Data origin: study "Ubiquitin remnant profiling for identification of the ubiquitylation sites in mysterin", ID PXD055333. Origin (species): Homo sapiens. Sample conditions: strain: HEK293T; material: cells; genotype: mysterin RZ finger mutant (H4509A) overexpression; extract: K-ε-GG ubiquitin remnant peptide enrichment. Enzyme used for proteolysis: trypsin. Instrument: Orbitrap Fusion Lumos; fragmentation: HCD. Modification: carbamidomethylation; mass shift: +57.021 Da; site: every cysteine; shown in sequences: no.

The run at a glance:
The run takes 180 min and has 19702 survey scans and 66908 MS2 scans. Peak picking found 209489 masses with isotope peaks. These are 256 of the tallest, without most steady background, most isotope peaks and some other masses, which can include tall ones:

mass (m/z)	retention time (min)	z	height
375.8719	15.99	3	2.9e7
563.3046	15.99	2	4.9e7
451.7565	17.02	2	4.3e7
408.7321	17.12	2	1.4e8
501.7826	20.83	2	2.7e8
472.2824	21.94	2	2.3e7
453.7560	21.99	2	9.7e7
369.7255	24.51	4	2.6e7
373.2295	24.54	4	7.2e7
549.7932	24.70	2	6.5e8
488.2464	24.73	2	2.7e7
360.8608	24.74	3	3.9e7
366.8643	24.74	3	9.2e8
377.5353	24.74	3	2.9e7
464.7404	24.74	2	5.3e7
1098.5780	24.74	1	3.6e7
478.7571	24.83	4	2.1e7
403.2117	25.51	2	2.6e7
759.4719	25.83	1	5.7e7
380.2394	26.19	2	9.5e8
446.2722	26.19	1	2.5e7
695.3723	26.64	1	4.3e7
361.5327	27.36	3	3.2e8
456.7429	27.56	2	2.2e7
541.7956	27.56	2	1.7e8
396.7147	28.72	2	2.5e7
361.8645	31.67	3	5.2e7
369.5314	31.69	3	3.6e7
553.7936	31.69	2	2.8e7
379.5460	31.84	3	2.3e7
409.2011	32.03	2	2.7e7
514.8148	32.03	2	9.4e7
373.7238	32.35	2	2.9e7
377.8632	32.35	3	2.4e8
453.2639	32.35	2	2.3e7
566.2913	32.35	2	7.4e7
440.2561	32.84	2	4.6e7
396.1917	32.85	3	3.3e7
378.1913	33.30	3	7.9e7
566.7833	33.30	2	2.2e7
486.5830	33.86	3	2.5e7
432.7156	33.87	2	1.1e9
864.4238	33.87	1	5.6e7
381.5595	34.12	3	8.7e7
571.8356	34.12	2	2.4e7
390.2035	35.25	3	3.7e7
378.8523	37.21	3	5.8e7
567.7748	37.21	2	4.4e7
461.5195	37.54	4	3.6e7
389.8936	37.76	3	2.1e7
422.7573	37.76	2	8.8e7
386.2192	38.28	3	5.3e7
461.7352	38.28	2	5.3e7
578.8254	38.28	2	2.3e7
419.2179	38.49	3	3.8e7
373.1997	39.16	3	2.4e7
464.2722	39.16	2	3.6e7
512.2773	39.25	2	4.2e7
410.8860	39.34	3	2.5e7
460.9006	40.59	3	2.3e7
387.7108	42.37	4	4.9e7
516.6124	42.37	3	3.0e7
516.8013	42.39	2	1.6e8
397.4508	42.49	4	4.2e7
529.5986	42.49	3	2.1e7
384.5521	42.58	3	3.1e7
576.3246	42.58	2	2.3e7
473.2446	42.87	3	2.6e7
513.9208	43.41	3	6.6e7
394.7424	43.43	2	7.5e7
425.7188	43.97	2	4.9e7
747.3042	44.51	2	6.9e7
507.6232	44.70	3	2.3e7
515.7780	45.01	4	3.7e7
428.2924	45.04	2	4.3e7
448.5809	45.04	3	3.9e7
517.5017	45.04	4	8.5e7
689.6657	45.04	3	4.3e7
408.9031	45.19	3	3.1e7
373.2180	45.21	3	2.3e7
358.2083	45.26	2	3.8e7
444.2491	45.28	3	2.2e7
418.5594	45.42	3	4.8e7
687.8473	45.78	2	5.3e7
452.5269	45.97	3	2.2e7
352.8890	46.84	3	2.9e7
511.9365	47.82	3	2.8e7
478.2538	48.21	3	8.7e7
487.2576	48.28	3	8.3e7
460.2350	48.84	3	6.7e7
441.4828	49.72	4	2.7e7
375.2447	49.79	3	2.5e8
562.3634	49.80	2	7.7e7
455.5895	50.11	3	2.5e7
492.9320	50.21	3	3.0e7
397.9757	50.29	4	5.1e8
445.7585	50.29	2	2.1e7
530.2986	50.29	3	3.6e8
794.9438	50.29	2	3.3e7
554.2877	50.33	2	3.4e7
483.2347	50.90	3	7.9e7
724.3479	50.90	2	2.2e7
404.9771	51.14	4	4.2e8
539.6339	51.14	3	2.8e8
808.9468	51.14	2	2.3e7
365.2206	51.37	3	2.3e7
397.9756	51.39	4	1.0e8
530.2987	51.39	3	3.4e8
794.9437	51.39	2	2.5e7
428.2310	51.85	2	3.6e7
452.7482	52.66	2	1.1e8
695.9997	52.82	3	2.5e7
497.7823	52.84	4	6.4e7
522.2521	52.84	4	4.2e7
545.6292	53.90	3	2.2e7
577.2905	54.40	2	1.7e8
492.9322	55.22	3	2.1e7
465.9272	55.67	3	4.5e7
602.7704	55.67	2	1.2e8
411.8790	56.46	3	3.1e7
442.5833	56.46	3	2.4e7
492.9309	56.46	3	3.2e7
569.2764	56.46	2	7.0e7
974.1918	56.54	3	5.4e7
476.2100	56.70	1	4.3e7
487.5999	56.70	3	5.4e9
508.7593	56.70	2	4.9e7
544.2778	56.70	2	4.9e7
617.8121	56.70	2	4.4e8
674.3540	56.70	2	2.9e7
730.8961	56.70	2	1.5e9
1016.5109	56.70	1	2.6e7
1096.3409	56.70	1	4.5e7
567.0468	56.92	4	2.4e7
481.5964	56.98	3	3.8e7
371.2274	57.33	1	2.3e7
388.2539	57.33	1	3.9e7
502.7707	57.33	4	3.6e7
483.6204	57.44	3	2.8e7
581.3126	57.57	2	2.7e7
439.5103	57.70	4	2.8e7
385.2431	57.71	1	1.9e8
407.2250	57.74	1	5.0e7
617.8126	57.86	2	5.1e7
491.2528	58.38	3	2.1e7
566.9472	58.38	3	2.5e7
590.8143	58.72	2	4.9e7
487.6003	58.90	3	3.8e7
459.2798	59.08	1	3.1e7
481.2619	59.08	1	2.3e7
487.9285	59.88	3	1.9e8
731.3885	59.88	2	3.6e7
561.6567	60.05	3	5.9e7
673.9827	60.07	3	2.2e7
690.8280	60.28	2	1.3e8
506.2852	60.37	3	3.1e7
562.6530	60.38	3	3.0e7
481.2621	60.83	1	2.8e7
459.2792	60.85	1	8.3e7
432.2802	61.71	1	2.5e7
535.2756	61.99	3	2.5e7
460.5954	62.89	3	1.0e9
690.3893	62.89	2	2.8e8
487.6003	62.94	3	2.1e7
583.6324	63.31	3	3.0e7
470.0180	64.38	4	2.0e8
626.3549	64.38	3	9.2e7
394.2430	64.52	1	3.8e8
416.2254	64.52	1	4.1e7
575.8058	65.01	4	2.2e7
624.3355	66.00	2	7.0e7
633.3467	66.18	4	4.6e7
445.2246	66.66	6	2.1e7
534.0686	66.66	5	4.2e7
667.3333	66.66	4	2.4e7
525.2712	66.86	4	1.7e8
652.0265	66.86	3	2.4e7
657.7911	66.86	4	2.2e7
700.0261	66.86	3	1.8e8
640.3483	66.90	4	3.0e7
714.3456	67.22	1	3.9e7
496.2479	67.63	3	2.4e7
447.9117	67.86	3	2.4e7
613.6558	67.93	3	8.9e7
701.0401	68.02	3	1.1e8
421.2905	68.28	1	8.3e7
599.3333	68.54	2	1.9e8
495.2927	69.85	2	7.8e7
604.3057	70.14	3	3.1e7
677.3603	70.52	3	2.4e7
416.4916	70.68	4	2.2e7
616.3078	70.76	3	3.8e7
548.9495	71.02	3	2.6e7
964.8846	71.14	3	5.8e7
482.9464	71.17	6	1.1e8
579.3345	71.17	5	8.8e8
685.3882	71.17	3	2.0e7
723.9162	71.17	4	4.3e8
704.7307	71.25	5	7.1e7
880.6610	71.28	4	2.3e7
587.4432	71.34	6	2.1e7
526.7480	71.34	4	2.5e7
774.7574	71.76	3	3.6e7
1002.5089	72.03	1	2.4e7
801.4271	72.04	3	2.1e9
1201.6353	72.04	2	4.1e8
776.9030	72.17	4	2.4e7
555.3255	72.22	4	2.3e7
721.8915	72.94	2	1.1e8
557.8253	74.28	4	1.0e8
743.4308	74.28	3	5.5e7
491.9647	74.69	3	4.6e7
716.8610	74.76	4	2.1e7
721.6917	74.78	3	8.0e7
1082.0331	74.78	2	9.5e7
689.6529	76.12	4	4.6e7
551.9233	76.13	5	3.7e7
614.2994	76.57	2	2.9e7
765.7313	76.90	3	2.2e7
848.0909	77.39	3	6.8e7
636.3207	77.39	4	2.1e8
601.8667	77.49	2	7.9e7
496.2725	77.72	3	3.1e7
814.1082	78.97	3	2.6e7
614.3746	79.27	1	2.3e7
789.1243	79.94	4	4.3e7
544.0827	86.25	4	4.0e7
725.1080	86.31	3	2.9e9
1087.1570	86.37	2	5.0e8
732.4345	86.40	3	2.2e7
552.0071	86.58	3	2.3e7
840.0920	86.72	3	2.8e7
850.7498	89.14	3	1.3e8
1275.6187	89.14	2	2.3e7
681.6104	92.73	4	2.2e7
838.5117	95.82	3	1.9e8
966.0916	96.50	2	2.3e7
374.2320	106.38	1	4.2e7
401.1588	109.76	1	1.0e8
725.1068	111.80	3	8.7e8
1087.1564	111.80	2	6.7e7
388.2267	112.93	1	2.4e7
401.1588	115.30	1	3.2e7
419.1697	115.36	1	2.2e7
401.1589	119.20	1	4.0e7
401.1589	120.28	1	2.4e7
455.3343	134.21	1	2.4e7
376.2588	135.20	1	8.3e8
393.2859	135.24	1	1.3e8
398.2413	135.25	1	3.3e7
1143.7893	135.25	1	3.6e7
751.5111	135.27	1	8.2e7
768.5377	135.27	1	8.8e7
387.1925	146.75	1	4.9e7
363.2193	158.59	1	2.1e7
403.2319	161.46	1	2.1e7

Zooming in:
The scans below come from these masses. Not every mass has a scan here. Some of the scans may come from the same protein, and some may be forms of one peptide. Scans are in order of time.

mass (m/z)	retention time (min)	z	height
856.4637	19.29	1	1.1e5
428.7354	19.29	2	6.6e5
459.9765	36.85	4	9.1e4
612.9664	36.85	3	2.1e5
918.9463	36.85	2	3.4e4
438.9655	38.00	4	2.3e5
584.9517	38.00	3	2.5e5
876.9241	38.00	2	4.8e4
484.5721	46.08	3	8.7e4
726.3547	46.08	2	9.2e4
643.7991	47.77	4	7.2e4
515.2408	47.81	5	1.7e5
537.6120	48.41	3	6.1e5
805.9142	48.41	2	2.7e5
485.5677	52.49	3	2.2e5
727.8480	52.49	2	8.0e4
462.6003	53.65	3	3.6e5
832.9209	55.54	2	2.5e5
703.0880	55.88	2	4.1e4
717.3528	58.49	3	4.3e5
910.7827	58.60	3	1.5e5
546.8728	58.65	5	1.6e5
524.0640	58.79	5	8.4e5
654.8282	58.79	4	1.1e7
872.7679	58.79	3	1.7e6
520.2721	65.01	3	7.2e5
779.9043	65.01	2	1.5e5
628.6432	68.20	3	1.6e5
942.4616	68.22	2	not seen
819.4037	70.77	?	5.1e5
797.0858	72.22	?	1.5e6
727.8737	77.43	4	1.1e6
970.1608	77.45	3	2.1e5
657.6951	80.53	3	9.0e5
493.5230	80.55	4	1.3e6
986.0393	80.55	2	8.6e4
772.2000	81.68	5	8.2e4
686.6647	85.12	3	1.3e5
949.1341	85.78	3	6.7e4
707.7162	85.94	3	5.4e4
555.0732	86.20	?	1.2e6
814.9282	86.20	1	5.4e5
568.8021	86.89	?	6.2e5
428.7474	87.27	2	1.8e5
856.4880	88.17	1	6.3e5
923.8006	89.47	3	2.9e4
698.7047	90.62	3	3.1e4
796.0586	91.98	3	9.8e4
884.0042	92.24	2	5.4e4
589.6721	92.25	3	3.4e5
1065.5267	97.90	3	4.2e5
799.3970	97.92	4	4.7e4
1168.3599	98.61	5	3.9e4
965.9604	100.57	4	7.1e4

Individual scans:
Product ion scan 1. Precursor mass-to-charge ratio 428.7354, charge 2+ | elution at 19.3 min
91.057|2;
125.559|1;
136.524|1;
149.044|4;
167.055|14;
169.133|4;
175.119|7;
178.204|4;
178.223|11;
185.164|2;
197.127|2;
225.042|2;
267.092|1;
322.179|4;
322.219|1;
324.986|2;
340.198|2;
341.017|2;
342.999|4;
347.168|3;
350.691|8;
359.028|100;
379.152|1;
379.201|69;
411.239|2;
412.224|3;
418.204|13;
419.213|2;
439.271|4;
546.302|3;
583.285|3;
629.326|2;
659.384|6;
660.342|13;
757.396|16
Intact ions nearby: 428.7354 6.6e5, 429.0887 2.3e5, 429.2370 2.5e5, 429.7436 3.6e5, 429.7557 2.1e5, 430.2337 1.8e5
Sequences that fit:
- VPK(gg)AGDR [99%]
Interpreted peaks:
y6²⁺: 379.201
y6: 757.396
y4: 418.204
y5: 660.342
y1: 175.119
a2: 169.133
b3: 439.271
internal PK(gg)AGD: 583.285
y3: 347.168
internal PK(gg): 340.198
b2: 197.127

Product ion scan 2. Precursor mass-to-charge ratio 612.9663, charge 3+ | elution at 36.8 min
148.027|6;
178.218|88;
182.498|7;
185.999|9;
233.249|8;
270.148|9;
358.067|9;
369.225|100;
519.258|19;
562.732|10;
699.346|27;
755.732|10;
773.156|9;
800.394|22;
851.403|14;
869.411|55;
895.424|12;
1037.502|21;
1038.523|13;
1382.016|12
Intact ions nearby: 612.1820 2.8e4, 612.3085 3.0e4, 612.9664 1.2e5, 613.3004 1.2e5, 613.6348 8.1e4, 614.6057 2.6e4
Sequences that fit:
- RPK(gg)EEDPATGTGDPPR [90%]
Interpreted peaks:
y3: 369.225
b6: 869.411
y7: 699.346
y8: 800.394
b8: 1037.502
b8²⁺: 519.258
b6-H2O: 851.403
internal PAT: 270.148

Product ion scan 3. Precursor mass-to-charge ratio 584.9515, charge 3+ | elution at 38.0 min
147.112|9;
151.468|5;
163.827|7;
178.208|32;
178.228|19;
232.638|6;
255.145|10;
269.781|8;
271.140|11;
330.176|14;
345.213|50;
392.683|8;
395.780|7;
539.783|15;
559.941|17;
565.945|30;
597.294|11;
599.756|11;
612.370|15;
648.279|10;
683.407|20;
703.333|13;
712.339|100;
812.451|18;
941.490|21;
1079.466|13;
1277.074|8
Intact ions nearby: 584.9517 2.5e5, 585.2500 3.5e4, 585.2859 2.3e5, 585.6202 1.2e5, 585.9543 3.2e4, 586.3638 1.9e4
Sequences that fit:
- SK(gg)TEDHEEAGPLPTK [99%]
Interpreted peaks:
y13²⁺: 712.339
y3: 345.213
y9: 941.490
y7: 683.407
y8: 812.451
y6: 612.370
y10²⁺: 539.783
b2: 330.176
y13-H2O²⁺: 703.333
y11²⁺: 597.294
b10²⁺: 599.756
b11²⁺: 648.279
y1: 147.112

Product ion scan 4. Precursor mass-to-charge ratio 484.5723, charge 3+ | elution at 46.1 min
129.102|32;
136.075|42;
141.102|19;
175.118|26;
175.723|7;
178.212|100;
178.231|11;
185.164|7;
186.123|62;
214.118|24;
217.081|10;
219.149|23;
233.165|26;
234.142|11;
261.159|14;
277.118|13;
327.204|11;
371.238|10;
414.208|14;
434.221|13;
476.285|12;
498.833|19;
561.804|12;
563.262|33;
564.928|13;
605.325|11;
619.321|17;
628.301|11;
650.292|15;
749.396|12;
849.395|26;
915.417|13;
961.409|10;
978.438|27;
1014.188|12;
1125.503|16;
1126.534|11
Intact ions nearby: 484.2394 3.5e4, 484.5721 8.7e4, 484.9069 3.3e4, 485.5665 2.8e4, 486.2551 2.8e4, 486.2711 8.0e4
Sequences that fit:
- NVIFEDEEK(gg)SK [98%]
Interpreted peaks:
a2: 186.123
y8²⁺: 563.262
y1-H2O: 129.102
y7: 978.438
y6: 849.395
b2: 214.118
y8: 1125.503
y3: 476.285
y2: 234.142
b3: 327.204
y4: 605.325
y7-NH3: 961.409

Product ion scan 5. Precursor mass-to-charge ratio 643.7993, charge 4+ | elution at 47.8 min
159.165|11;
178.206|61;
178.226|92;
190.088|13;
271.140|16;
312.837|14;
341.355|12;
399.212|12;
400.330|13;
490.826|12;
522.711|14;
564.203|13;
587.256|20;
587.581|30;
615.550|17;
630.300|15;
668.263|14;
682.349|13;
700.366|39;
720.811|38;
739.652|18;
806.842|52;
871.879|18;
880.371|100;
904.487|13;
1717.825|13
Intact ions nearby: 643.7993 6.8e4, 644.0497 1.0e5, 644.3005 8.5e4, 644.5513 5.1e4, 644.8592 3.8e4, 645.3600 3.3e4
Sequences that fit:
- LK(gg)EQSIFGDHRDEEEETHMK [90%]
Interpreted peaks:
y14²⁺: 880.371
y13²⁺: 806.842
b5: 700.366
y11²⁺: 720.811
y14³⁺: 587.256
y18³⁺: 739.652
b5-H2O: 682.349

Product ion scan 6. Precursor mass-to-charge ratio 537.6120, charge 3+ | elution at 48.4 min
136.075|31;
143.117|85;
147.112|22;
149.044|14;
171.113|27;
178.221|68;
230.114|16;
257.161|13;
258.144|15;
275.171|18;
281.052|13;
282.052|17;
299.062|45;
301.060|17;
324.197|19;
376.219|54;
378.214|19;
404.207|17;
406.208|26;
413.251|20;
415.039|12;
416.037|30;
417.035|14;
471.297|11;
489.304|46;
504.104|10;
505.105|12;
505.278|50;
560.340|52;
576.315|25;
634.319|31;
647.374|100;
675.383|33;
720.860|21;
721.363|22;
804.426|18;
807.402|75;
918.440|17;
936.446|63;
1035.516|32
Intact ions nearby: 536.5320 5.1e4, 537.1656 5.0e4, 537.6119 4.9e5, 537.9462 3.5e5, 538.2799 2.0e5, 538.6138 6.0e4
Sequences that fit:
- AVK(gg)YVECSALTQK [99%]
Interpreted peaks:
y6: 647.374
a2: 143.117
y7: 807.402
y8: 936.446
y3: 376.219
y5: 560.340
internal VK(gg)Y: 505.278
y4: 489.304
b5: 675.383
y9: 1035.516
internal K(gg)YVE: 634.319
imm Y: 136.075
b2: 171.113
internal K(gg)Y: 406.208
b4: 576.315
y11²⁺ M+1: 721.363
y1: 147.112
y11²⁺: 720.860
b3: 413.251
internal K(gg)Y-CO: 378.214
b6: 804.426
y2: 275.171
y7²⁺: 404.207
y8-H2O: 918.440
internal TQ: 230.114
y2-NH3: 258.144
y2-H2O: 257.161
y4-H2O: 471.297

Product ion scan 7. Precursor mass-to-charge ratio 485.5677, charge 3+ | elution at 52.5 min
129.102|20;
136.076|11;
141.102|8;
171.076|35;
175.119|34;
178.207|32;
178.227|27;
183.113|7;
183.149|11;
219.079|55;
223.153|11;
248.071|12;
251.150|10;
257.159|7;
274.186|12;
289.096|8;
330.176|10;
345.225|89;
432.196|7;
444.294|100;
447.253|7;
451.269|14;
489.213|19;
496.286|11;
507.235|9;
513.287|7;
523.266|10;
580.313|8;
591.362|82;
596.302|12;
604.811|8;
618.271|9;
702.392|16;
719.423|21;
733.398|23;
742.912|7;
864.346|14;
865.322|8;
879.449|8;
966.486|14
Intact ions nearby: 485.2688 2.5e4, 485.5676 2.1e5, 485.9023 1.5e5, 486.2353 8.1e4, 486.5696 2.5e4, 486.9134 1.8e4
Sequences that fit:
- DMK(gg)SCQFVAVR [99%]
Interpreted peaks:
y4: 444.294
y3: 345.225
y5: 591.362
a2: 219.079
y1: 175.119
y6: 719.423
b3: 489.213
y6-NH3: 702.392
b6: 864.346
y8: 966.486
y2: 274.186
y9-NH3²⁺: 596.302
internal SC: 248.071
internal K(gg)S: 330.176
internal K(gg)SCQ: 618.271
y7: 879.449
internal CQ: 289.096
y9²⁺: 604.811
y2-NH3: 257.159

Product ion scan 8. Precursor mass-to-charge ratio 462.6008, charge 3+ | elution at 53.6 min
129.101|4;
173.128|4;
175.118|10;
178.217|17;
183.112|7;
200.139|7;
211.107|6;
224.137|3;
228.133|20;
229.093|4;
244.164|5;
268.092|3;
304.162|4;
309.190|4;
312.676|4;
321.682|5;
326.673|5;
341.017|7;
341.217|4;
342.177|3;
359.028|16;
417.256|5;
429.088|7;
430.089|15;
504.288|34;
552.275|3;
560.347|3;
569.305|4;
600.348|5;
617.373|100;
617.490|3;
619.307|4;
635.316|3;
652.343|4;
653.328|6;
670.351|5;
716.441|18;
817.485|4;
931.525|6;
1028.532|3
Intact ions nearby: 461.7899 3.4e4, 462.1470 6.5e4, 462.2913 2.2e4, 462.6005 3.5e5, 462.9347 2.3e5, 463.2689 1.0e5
Sequences that fit:
- LNLNNTVLSK(gg)R [99%]
Interpreted peaks:
y4: 617.373
y3: 504.288
b2: 228.133
y5: 716.441
y1: 175.118
a2: 200.139
b2-NH3: 211.107
y7: 931.525
b6-NH3: 653.328
y2: 417.256
b6: 670.351
y4-NH3: 600.348
y6: 817.485
y4²⁺: 309.190
internal NN: 229.093
b3: 341.217
b6-H2O: 652.343
b5: 569.305
internal NLN: 342.177
b5-NH3: 552.275

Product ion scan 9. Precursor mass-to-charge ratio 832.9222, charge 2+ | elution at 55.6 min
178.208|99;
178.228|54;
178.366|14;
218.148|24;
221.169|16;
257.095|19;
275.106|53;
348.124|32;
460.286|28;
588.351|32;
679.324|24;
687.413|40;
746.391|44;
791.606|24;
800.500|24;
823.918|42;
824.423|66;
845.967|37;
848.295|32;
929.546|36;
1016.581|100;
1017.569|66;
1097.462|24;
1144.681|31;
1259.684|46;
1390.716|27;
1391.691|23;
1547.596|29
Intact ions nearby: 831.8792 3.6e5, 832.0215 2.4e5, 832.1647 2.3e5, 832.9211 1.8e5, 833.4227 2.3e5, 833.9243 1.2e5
Sequences that fit:
- (ac)-MTMDKSELVQK(gg)AK [98%]
Interpreted peaks:
y8: 1016.581
precursor-NH3²⁺: 824.423
b2: 275.106
y10: 1259.684
y12²⁺: 746.391
precursor-H2O²⁺: 823.918
y5: 687.413
y7: 929.546
internal TMD: 348.124
y4: 588.351
y9: 1144.681
y3: 460.286
y11: 1390.716
y2: 218.148
y6: 800.500
b2-H2O: 257.095

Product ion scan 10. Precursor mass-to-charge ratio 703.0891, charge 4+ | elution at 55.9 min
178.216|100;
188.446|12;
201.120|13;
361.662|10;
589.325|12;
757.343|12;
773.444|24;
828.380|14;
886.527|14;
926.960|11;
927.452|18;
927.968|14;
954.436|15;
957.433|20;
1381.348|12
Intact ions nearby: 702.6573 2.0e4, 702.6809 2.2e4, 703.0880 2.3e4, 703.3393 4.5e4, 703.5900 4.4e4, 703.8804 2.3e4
Sequences that fit:
- LREDENAEPVGTTYQK(gg)TDAAVEMK [55%]
Interpreted peaks:
b8: 957.433
b7: 828.380
b6: 757.343
y16²⁺: 926.960

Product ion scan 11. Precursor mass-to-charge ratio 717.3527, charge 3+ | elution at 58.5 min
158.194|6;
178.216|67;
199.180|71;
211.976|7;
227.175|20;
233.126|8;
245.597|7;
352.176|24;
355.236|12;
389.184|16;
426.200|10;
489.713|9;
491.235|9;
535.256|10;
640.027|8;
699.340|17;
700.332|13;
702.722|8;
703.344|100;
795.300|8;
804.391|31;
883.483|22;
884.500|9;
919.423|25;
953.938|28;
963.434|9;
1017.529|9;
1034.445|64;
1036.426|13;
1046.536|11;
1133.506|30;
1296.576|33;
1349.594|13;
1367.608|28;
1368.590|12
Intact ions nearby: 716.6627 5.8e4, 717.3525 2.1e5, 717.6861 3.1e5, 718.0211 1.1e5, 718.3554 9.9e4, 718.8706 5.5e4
Sequences that fit:
- LIQEGK(gg)AYVDDTPAEQMK [99%]
Interpreted peaks:
y6: 703.344
a2: 199.180
y9: 1034.445
y11: 1296.576
y7: 804.391
y10: 1133.506
y12: 1367.608
y16-NH3²⁺: 953.938
y8: 919.423
y6²⁺: 352.176
b2: 227.175
y3-NH3: 389.184
y12-H2O: 1349.594
b3: 355.236
y4: 535.256
internal PAEQ: 426.200
b8: 1017.529

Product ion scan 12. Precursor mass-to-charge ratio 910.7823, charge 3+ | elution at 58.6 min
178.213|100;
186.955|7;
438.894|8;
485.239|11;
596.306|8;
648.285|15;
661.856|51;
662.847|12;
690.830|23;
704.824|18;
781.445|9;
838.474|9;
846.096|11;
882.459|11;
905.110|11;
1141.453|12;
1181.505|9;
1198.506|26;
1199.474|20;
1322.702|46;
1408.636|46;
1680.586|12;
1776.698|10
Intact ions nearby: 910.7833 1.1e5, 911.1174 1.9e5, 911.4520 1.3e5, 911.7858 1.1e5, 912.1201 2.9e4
Sequences that fit: no confident match

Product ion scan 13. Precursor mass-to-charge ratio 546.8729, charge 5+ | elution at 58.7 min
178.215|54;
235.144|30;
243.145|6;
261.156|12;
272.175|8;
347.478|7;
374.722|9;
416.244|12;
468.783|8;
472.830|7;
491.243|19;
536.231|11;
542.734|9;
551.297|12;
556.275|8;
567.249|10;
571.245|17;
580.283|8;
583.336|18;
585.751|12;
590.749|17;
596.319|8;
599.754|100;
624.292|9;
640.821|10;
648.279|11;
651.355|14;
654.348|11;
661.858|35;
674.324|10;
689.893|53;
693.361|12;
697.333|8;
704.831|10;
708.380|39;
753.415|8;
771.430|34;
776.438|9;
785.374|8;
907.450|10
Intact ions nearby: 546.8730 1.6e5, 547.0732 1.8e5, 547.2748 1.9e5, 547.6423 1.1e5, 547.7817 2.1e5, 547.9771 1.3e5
Sequences that fit: unidentified

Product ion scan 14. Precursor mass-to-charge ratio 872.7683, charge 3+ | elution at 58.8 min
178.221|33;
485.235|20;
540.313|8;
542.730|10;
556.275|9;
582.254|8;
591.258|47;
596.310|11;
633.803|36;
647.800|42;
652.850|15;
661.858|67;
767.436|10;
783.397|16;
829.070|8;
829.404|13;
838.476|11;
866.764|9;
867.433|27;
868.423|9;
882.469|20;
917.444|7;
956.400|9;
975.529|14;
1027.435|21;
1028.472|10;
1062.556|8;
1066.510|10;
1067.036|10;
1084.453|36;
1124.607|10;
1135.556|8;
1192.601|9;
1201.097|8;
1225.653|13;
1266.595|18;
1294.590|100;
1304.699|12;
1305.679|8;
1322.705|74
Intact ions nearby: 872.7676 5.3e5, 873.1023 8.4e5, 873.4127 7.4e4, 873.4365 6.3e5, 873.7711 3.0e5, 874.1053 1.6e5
Sequences that fit:
- SKTEDHEEAGPLPTK(gg)VNLAHSEI [99%]
Interpreted peaks:
b12: 1294.590
y11: 1322.705
y11²⁺: 661.858
b11²⁺: 591.258
b12²⁺: 647.800
b10: 1084.453
b9: 1027.435
y4: 485.235
y8: 882.469
a12: 1266.595
y7: 783.397
y11-H2O²⁺: 652.850
y10: 1225.653
y11-H2O: 1304.699
b10²⁺: 542.730
y9: 1124.607
internal PTK(gg)VNL: 767.436
b8: 956.400
precursor-H2O³⁺: 866.764
y5: 556.275
y11-NH3: 1305.679
internal PTK(gg)V: 540.313
y21²⁺: 1201.097
b11-H2O²⁺: 582.254
b16²⁺: 917.444

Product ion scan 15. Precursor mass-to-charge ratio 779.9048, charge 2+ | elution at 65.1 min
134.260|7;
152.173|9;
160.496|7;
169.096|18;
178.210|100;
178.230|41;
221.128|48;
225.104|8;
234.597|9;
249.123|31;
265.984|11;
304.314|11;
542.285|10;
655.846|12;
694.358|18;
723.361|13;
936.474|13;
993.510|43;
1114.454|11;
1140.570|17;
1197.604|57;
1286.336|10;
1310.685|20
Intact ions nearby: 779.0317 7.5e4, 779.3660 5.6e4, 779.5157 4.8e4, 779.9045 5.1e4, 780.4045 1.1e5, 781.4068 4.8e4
Sequences that fit:
- TFLGFGK(gg)QYVER [99%]
Interpreted peaks:
y9: 1197.604
a2: 221.128
b8: 993.510
b2: 249.123
y10: 1310.685
y5: 694.358
y8: 1140.570
y6: 936.474
y10²⁺: 655.846

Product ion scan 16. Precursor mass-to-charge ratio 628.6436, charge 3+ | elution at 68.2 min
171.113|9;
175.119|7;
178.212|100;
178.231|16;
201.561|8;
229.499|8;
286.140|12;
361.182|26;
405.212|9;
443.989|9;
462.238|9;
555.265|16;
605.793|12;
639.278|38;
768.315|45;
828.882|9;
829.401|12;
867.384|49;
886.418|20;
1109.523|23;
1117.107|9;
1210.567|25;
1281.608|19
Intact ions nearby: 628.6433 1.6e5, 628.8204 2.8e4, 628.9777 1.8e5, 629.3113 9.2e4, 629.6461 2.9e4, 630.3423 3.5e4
Sequences that fit:
- IGDFGLATK(gg)VEYDGER [99%]
Interpreted peaks:
y7: 867.384
y6: 768.315
y5: 639.278
y3: 361.182
y9: 1210.567
y8: 1109.523
y10: 1281.608
y8²⁺: 555.265
y9²⁺: 605.793
b3: 286.140
b2: 171.113
y1: 175.119

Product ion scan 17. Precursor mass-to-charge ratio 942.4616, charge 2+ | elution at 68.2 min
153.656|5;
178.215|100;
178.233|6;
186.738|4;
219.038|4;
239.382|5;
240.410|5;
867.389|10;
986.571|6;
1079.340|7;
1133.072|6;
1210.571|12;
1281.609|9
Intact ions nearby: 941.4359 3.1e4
Same neutral mass as scan 16, at another charge and at about the same time. Shared peaks include scan 16's y7, y9 and y10.
Sequences that fit:
- IGDFGLATK(gg)VEYDGER [60%]
Interpreted peaks:
y9: 1210.571
y7: 867.389
y10: 1281.609

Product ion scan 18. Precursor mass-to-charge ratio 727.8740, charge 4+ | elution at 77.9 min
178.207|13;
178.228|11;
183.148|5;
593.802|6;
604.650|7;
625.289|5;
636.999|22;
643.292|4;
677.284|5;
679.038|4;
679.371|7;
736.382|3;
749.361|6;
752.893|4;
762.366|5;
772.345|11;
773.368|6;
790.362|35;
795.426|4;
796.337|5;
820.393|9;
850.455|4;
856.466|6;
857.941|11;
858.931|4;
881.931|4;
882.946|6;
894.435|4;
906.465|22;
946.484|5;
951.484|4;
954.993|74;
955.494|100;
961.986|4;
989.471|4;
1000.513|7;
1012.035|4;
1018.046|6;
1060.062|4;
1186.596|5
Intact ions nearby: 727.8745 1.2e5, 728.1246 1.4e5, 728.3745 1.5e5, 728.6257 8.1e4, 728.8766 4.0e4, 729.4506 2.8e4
Sequences that fit:
- LPDDTTFPLPPPRPK(gg)NVIFEDEEK [85%]
Interpreted peaks:
y15²⁺ M+1: 955.494
y15²⁺: 954.993
b7: 790.362
y15³⁺: 636.999
y14²⁺: 906.465
y13²⁺: 857.941
b7-H2O: 772.345
y14³⁺: 604.650
y6: 796.337
a2: 183.148
b6-H2O: 625.289
a7: 762.366
y15-NH3²⁺: 946.484
b6: 643.292
y17²⁺: 1060.062

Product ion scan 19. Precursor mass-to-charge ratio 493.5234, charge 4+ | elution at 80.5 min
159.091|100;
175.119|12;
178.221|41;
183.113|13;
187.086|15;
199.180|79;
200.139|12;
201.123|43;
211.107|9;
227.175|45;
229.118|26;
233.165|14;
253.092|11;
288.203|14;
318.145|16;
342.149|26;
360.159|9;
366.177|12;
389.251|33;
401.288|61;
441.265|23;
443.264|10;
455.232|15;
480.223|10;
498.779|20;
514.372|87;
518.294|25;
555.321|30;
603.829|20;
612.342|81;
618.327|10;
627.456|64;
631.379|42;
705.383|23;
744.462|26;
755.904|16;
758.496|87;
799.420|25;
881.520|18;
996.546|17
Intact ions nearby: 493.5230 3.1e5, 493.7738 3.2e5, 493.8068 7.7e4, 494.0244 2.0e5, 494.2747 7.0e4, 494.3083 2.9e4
Sequences that fit:
- ILFSTWNLDHIIEK(gg)K [98%]
Interpreted peaks:
imm W: 159.091
y9²⁺: 612.342
a2: 199.180
b2: 227.175
y4: 631.379
y2: 389.251
y8²⁺: 555.321
y5: 744.462
y3: 518.294
y12²⁺: 799.420
y10²⁺: 705.383
y6²⁺: 441.265
y7²⁺: 498.779
y9-NH3²⁺: 603.829
y6: 881.520
y7: 996.546
y11²⁺: 755.904
internal LDH: 366.177
internal DH: 253.092
internal NLDH: 480.223
b4-H2O: 443.264
Probable co-eluting peptide: EVMLILIR (2+), giving y1 175.119, b2 229.118, y2 288.203, b3 360.159, y3 401.288, y4 514.372, y5 627.456, y6 758.496

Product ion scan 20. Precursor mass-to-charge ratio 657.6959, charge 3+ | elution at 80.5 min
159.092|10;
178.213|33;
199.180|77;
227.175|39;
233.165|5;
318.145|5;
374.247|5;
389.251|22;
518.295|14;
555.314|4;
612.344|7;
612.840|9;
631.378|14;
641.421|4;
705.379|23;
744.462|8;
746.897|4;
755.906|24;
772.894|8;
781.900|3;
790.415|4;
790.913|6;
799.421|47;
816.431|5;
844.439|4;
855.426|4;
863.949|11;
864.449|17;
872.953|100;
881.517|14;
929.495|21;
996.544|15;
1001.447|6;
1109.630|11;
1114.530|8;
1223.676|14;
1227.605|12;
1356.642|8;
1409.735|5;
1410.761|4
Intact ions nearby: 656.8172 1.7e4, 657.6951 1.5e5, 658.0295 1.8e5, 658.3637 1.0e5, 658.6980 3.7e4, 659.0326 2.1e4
The same neutral mass as scan 19, in a different charge state and at about the same time. Recurring here: that scan's y5, y6, y7, y8²⁺, y9²⁺, y10²⁺, y11²⁺ and y12²⁺.
Sequences that fit:
- ILFSTWNLDHIIEK(gg)K [90%]
- ILFSTWNLDHIIEKK(gg) [10%]
Interpreted peaks, taking the likeliest candidate:
y13²⁺: 872.953
a2: 199.180
y12²⁺: 799.421
b2: 227.175
y11²⁺: 755.906
y10²⁺: 705.379
y2: 389.251
y14²⁺: 929.495
y13-NH3²⁺: 864.449
y7: 996.544
y3: 518.295
y4: 631.378
y9: 1223.676
y6: 881.517
b10: 1227.605
y8: 1109.630
y13-H2O²⁺: 863.949
imm W: 159.092
y5: 744.462
y9²⁺: 612.344
y12-NH3²⁺: 790.913
b3: 374.247
y10: 1409.735
y12-H2O²⁺: 790.415
y11-H2O²⁺: 746.897
b7-H2O: 844.439
y8²⁺: 555.314

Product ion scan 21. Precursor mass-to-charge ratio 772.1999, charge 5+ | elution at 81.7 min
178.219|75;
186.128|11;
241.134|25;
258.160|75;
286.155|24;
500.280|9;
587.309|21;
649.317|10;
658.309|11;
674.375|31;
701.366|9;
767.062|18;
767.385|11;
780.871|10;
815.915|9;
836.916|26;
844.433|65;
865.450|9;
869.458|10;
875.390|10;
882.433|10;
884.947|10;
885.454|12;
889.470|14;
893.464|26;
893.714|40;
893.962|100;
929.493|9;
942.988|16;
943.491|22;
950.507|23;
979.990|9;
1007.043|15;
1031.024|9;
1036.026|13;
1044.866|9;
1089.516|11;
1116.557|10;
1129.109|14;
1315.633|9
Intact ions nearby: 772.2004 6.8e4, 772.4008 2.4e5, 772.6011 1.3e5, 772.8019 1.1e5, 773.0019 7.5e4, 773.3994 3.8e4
Sequences that fit:
- WVPEITHHCPK(gg)TPFLLVGTQIDLRDDPSTIEK [90%]
Interpreted peaks:
y16²⁺: 893.962
a2: 258.160
y15²⁺: 844.433
y6: 674.375
b2: 286.155
y17²⁺: 950.507
y10²⁺: 587.309
y18²⁺: 1007.043
y20²⁺: 1129.109
b16²⁺: 1036.026
y16-NH3²⁺: 885.454
y12²⁺: 701.366
y14²⁺: 815.915

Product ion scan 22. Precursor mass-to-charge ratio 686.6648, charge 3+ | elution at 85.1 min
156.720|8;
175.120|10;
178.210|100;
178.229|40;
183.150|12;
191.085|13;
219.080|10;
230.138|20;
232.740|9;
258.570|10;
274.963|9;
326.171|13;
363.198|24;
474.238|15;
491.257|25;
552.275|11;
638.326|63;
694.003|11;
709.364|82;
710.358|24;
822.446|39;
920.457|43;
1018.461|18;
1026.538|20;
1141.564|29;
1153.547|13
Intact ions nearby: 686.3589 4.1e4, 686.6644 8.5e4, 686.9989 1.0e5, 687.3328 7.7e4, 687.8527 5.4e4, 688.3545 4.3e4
Sequences that fit:
- MSPLDMK(gg)DGFLAFQTSR [99%]
Interpreted peaks:
y6: 709.364
y5: 638.326
y15²⁺: 920.457
y7: 822.446
y10: 1141.564
y4: 491.257
y3: 363.198
y9: 1026.538
a2: 191.085
internal PLD: 326.171
y1: 175.120
b2: 219.080

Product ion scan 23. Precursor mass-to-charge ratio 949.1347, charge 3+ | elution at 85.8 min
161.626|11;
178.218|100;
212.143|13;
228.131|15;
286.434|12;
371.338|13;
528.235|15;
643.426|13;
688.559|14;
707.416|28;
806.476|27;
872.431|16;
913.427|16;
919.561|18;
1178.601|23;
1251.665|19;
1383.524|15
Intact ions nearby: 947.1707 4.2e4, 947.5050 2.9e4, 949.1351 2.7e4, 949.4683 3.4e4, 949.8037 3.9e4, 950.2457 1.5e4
Sequences that fit:
- VQETK(gg)FGNAFTEEDSELVVNYIAK [60%]
Interpreted peaks:
y6: 707.416
y7: 806.476
y8: 919.561
b2: 228.131

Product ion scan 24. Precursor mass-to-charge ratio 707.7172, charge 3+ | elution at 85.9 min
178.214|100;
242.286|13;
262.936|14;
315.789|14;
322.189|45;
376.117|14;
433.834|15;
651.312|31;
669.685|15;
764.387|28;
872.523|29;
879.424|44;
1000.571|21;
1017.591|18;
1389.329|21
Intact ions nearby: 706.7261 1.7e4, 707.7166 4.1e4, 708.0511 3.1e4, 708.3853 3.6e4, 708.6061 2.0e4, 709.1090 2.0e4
Sequences that fit:
- KLQFLELQK(gg)DLVDDFR [90%]
Interpreted peaks:
y2: 322.189
y7: 879.424
y5: 651.312
b7: 872.523
y6: 764.387
b8: 1000.571

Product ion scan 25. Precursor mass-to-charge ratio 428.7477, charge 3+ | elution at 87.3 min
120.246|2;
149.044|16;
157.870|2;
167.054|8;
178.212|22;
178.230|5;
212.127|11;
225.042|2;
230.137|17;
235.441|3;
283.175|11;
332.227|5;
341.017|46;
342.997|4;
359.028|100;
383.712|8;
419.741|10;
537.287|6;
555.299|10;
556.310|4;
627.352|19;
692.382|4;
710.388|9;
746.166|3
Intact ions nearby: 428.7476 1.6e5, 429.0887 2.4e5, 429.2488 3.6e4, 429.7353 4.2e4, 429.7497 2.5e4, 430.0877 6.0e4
Sequences that fit: unassigned

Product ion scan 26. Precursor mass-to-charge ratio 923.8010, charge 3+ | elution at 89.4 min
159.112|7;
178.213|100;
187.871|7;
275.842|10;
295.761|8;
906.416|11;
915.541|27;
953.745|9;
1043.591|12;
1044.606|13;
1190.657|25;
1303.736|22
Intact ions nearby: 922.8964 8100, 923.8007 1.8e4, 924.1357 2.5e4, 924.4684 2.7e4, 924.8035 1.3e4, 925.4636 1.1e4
Sequences that fit:
- SVDETTQAMAFDGIIFQGQSLK(gg)IR [60%]
Interpreted peaks:
y7: 915.541
y9: 1190.657
y10: 1303.736
y8: 1043.591
a2: 159.112

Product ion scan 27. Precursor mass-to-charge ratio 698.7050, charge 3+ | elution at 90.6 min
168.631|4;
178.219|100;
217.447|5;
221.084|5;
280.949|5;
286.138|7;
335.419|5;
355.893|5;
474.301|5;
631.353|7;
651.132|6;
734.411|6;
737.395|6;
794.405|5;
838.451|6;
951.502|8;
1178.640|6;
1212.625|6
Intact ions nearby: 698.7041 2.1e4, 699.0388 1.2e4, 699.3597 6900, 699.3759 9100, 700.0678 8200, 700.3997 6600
Sequences that fit:
- GDLFGK(gg)ALNLNTDFVSLR [60%]
Interpreted peaks:
y8: 951.502
b3: 286.138
y10: 1178.640
y4: 474.301

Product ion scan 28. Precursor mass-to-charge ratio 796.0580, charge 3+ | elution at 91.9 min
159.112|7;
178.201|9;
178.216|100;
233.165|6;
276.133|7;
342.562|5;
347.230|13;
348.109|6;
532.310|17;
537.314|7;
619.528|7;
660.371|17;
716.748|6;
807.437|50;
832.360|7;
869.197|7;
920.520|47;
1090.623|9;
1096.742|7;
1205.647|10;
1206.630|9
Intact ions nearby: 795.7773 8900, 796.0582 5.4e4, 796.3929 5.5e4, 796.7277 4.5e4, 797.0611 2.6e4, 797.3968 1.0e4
Sequences that fit:
- SVDETTQAMAFDGIIFQGQSLK [90%]
Interpreted peaks:
y7: 807.437
y8: 920.520
y6: 660.371
y5: 532.310
y3: 347.230
y11: 1205.647
y10: 1090.623
internal FQ: 276.133
b8: 832.360
a2: 159.112

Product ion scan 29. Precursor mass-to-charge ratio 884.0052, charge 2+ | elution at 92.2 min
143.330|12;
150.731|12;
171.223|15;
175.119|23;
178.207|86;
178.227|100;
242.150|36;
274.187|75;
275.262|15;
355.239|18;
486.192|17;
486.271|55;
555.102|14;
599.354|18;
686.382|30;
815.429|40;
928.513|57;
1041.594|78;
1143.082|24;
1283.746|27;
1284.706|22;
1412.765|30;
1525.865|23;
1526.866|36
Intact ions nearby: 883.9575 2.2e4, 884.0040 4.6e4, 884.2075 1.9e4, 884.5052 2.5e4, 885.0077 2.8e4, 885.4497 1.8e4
Sequences that fit:
- LQLEK(gg)LLESLPDVR [99%]
Interpreted peaks:
y9: 1041.594
y2: 274.187
y8: 928.513
y4: 486.271
y7: 815.429
b2: 242.150
y12 M+1: 1526.866
y6: 686.382
y11: 1412.765
y10: 1283.746
y1: 175.119
y12: 1525.865
b3: 355.239
y5: 599.354

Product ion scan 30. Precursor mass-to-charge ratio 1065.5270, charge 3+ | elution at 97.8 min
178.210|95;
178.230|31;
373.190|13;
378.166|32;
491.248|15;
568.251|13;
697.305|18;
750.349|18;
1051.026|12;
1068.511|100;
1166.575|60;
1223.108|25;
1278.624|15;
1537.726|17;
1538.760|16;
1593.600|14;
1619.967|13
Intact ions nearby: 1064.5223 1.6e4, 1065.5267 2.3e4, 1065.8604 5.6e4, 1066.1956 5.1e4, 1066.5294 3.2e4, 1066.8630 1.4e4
Sequences that fit:
- VDYIMQLPVPMDAALNK(gg)EELLEYEEK [90%]
Interpreted peaks:
y17²⁺: 1068.511
y19²⁺: 1166.575
b3: 378.166
y20²⁺: 1223.108
b6: 750.349
y5: 697.305
y11: 1537.726
b4: 491.248
y21-NH3²⁺: 1278.624
internal IMQ: 373.190

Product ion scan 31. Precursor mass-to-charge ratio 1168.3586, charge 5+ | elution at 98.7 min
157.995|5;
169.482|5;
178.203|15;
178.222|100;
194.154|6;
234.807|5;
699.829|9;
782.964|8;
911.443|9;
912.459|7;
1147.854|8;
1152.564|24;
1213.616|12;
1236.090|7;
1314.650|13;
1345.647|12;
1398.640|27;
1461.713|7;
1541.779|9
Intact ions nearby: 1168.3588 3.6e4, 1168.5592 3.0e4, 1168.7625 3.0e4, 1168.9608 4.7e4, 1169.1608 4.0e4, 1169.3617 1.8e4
Sequences that fit: none found

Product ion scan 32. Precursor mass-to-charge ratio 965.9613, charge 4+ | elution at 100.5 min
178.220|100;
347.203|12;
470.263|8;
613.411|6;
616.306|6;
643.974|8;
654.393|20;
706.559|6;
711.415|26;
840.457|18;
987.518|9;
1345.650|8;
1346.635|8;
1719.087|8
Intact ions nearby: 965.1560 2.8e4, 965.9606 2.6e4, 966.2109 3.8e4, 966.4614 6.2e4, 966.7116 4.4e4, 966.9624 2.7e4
Sequences that fit:
- ATNPLNK(gg)ELDWASINGFCEQLNEDFEGPPLATR [60%]
Interpreted peaks:
y7: 711.415
y6: 654.393
y8: 840.457
y3: 347.203
y9: 987.518
y12: 1345.650
y11²⁺: 616.306

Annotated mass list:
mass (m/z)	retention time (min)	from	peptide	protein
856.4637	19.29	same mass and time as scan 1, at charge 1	VPK(gg)AGDR	USP5
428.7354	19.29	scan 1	VPK(gg)AGDR	USP5
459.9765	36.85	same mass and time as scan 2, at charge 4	RPK(gg)EEDPATGTGDPPR	USP5
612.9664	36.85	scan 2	RPK(gg)EEDPATGTGDPPR	USP5
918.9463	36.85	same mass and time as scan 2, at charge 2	RPK(gg)EEDPATGTGDPPR	USP5
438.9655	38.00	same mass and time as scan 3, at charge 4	SK(gg)TEDHEEAGPLPTK	TMEM59
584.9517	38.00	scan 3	SK(gg)TEDHEEAGPLPTK	TMEM59
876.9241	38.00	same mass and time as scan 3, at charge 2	SK(gg)TEDHEEAGPLPTK	TMEM59
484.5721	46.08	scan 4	NVIFEDEEK(gg)SK	GGA1
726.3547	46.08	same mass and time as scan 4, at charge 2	NVIFEDEEK(gg)SK	GGA1
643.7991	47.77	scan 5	LK(gg)EQSIFGDHRDEEEETHMK	DBN1
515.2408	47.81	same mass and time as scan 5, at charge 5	LK(gg)EQSIFGDHRDEEEETHMK	DBN1
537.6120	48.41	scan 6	AVK(gg)YVECSALTQK	CDC42
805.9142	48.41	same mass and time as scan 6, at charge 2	AVK(gg)YVECSALTQK	CDC42
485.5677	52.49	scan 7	DMK(gg)SCQFVAVR	EPRS1
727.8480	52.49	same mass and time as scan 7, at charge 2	DMK(gg)SCQFVAVR	EPRS1
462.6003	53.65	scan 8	LNLNNTVLSK(gg)R	EPRS1
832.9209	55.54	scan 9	(ac)-MTMDKSELVQK(gg)AK	YWHAB
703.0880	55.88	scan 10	LREDENAEPVGTTYQK(gg)TDAAVEMK (uncertain)	DBN1, if the peptide is right
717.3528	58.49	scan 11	LIQEGK(gg)AYVDDTPAEQMK	EPRS1
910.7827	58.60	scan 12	unknown	-
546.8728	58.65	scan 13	unknown	-
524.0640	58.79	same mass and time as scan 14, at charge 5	SKTEDHEEAGPLPTK(gg)VNLAHSEI	TMEM59
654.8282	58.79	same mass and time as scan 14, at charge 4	SKTEDHEEAGPLPTK(gg)VNLAHSEI	TMEM59
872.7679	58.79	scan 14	SKTEDHEEAGPLPTK(gg)VNLAHSEI	TMEM59
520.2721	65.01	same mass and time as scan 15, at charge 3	TFLGFGK(gg)QYVER	USP5
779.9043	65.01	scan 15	TFLGFGK(gg)QYVER	USP5
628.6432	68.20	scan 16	IGDFGLATK(gg)VEYDGER	PLK1
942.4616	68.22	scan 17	IGDFGLATK(gg)VEYDGER (uncertain)	PLK1, if the peptide is right
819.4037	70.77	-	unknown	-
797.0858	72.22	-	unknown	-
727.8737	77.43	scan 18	LPDDTTFPLPPPRPK(gg)NVIFEDEEK	GGA1
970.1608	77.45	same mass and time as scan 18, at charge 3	LPDDTTFPLPPPRPK(gg)NVIFEDEEK	GGA1
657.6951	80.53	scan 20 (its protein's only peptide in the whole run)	ILFSTWNLDHIIEK(gg)K (site uncertain)	DFFB (rests on one peptide)
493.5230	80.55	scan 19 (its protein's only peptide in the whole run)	ILFSTWNLDHIIEK(gg)K	DFFB (rests on one peptide)
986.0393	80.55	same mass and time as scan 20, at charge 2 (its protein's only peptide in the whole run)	ILFSTWNLDHIIEK(gg)K (site uncertain)	DFFB (rests on one peptide)
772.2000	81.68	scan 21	WVPEITHHCPK(gg)TPFLLVGTQIDLRDDPSTIEK	CDC42
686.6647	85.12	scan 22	MSPLDMK(gg)DGFLAFQTSR	TRAPPC1
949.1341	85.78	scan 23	VQETK(gg)FGNAFTEEDSELVVNYIAK (uncertain)	MERTK, if the peptide is right
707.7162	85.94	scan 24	KLQFLELQK(gg)DLVDDFR	RINT1
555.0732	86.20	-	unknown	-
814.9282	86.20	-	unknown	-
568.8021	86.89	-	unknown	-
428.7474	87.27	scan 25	unknown	-
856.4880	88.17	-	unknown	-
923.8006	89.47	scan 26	SVDETTQAMAFDGIIFQGQSLK(gg)IR (uncertain)	U2AF2, if the peptide is right
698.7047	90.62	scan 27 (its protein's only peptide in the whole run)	GDLFGK(gg)ALNLNTDFVSLR (uncertain)	ZFP1, if the peptide is right (rests on one peptide)
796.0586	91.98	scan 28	SVDETTQAMAFDGIIFQGQSLK	U2AF2
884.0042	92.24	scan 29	LQLEK(gg)LLESLPDVR	MERTK
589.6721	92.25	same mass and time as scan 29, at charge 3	LQLEK(gg)LLESLPDVR	MERTK
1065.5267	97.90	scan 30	VDYIMQLPVPMDAALNK(gg)EELLEYEEK	USP5
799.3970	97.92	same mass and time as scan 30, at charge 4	VDYIMQLPVPMDAALNK(gg)EELLEYEEK	USP5
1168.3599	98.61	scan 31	unknown	-
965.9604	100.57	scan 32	ATNPLNK(gg)ELDWASINGFCEQLNEDFEGPPLATR (uncertain)	GGA1, if the peptide is right

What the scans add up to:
- Scans 1, 2, 15 and 30: 4 peptides of Ubiquitin carboxyl-terminal hydrolase 5 (USP5, P45974). These scans cover residues 18-24, 49-60, 78-93 and 483-508 of its 858 residues.
- Scans 3 and 14: 2 peptides of Transmembrane protein 59 (TMEM59, Q9BXS4). These scans cover residues 301-323 of its 323 residues.
- Scans 4 and 18: 2 peptides of ADP-ribosylation factor-binding protein GGA1 (GGA1, Q9UJY5). These scans cover residues 151-176 of its 639 residues. Scan 32 may belong here too.
- Scans 6 and 21: 2 peptides of Cell division control protein 42 homolog (CDC42, P60953). These scans cover residues 97-128 and 151-163 of its 191 residues.
- Scans 7, 8 and 11: 3 peptides of Bifunctional glutamate/proline--tRNA ligase (EPRS1, P07814). These scans cover residues 283-300, 426-436 and 1373-1383 of its 1512 residues.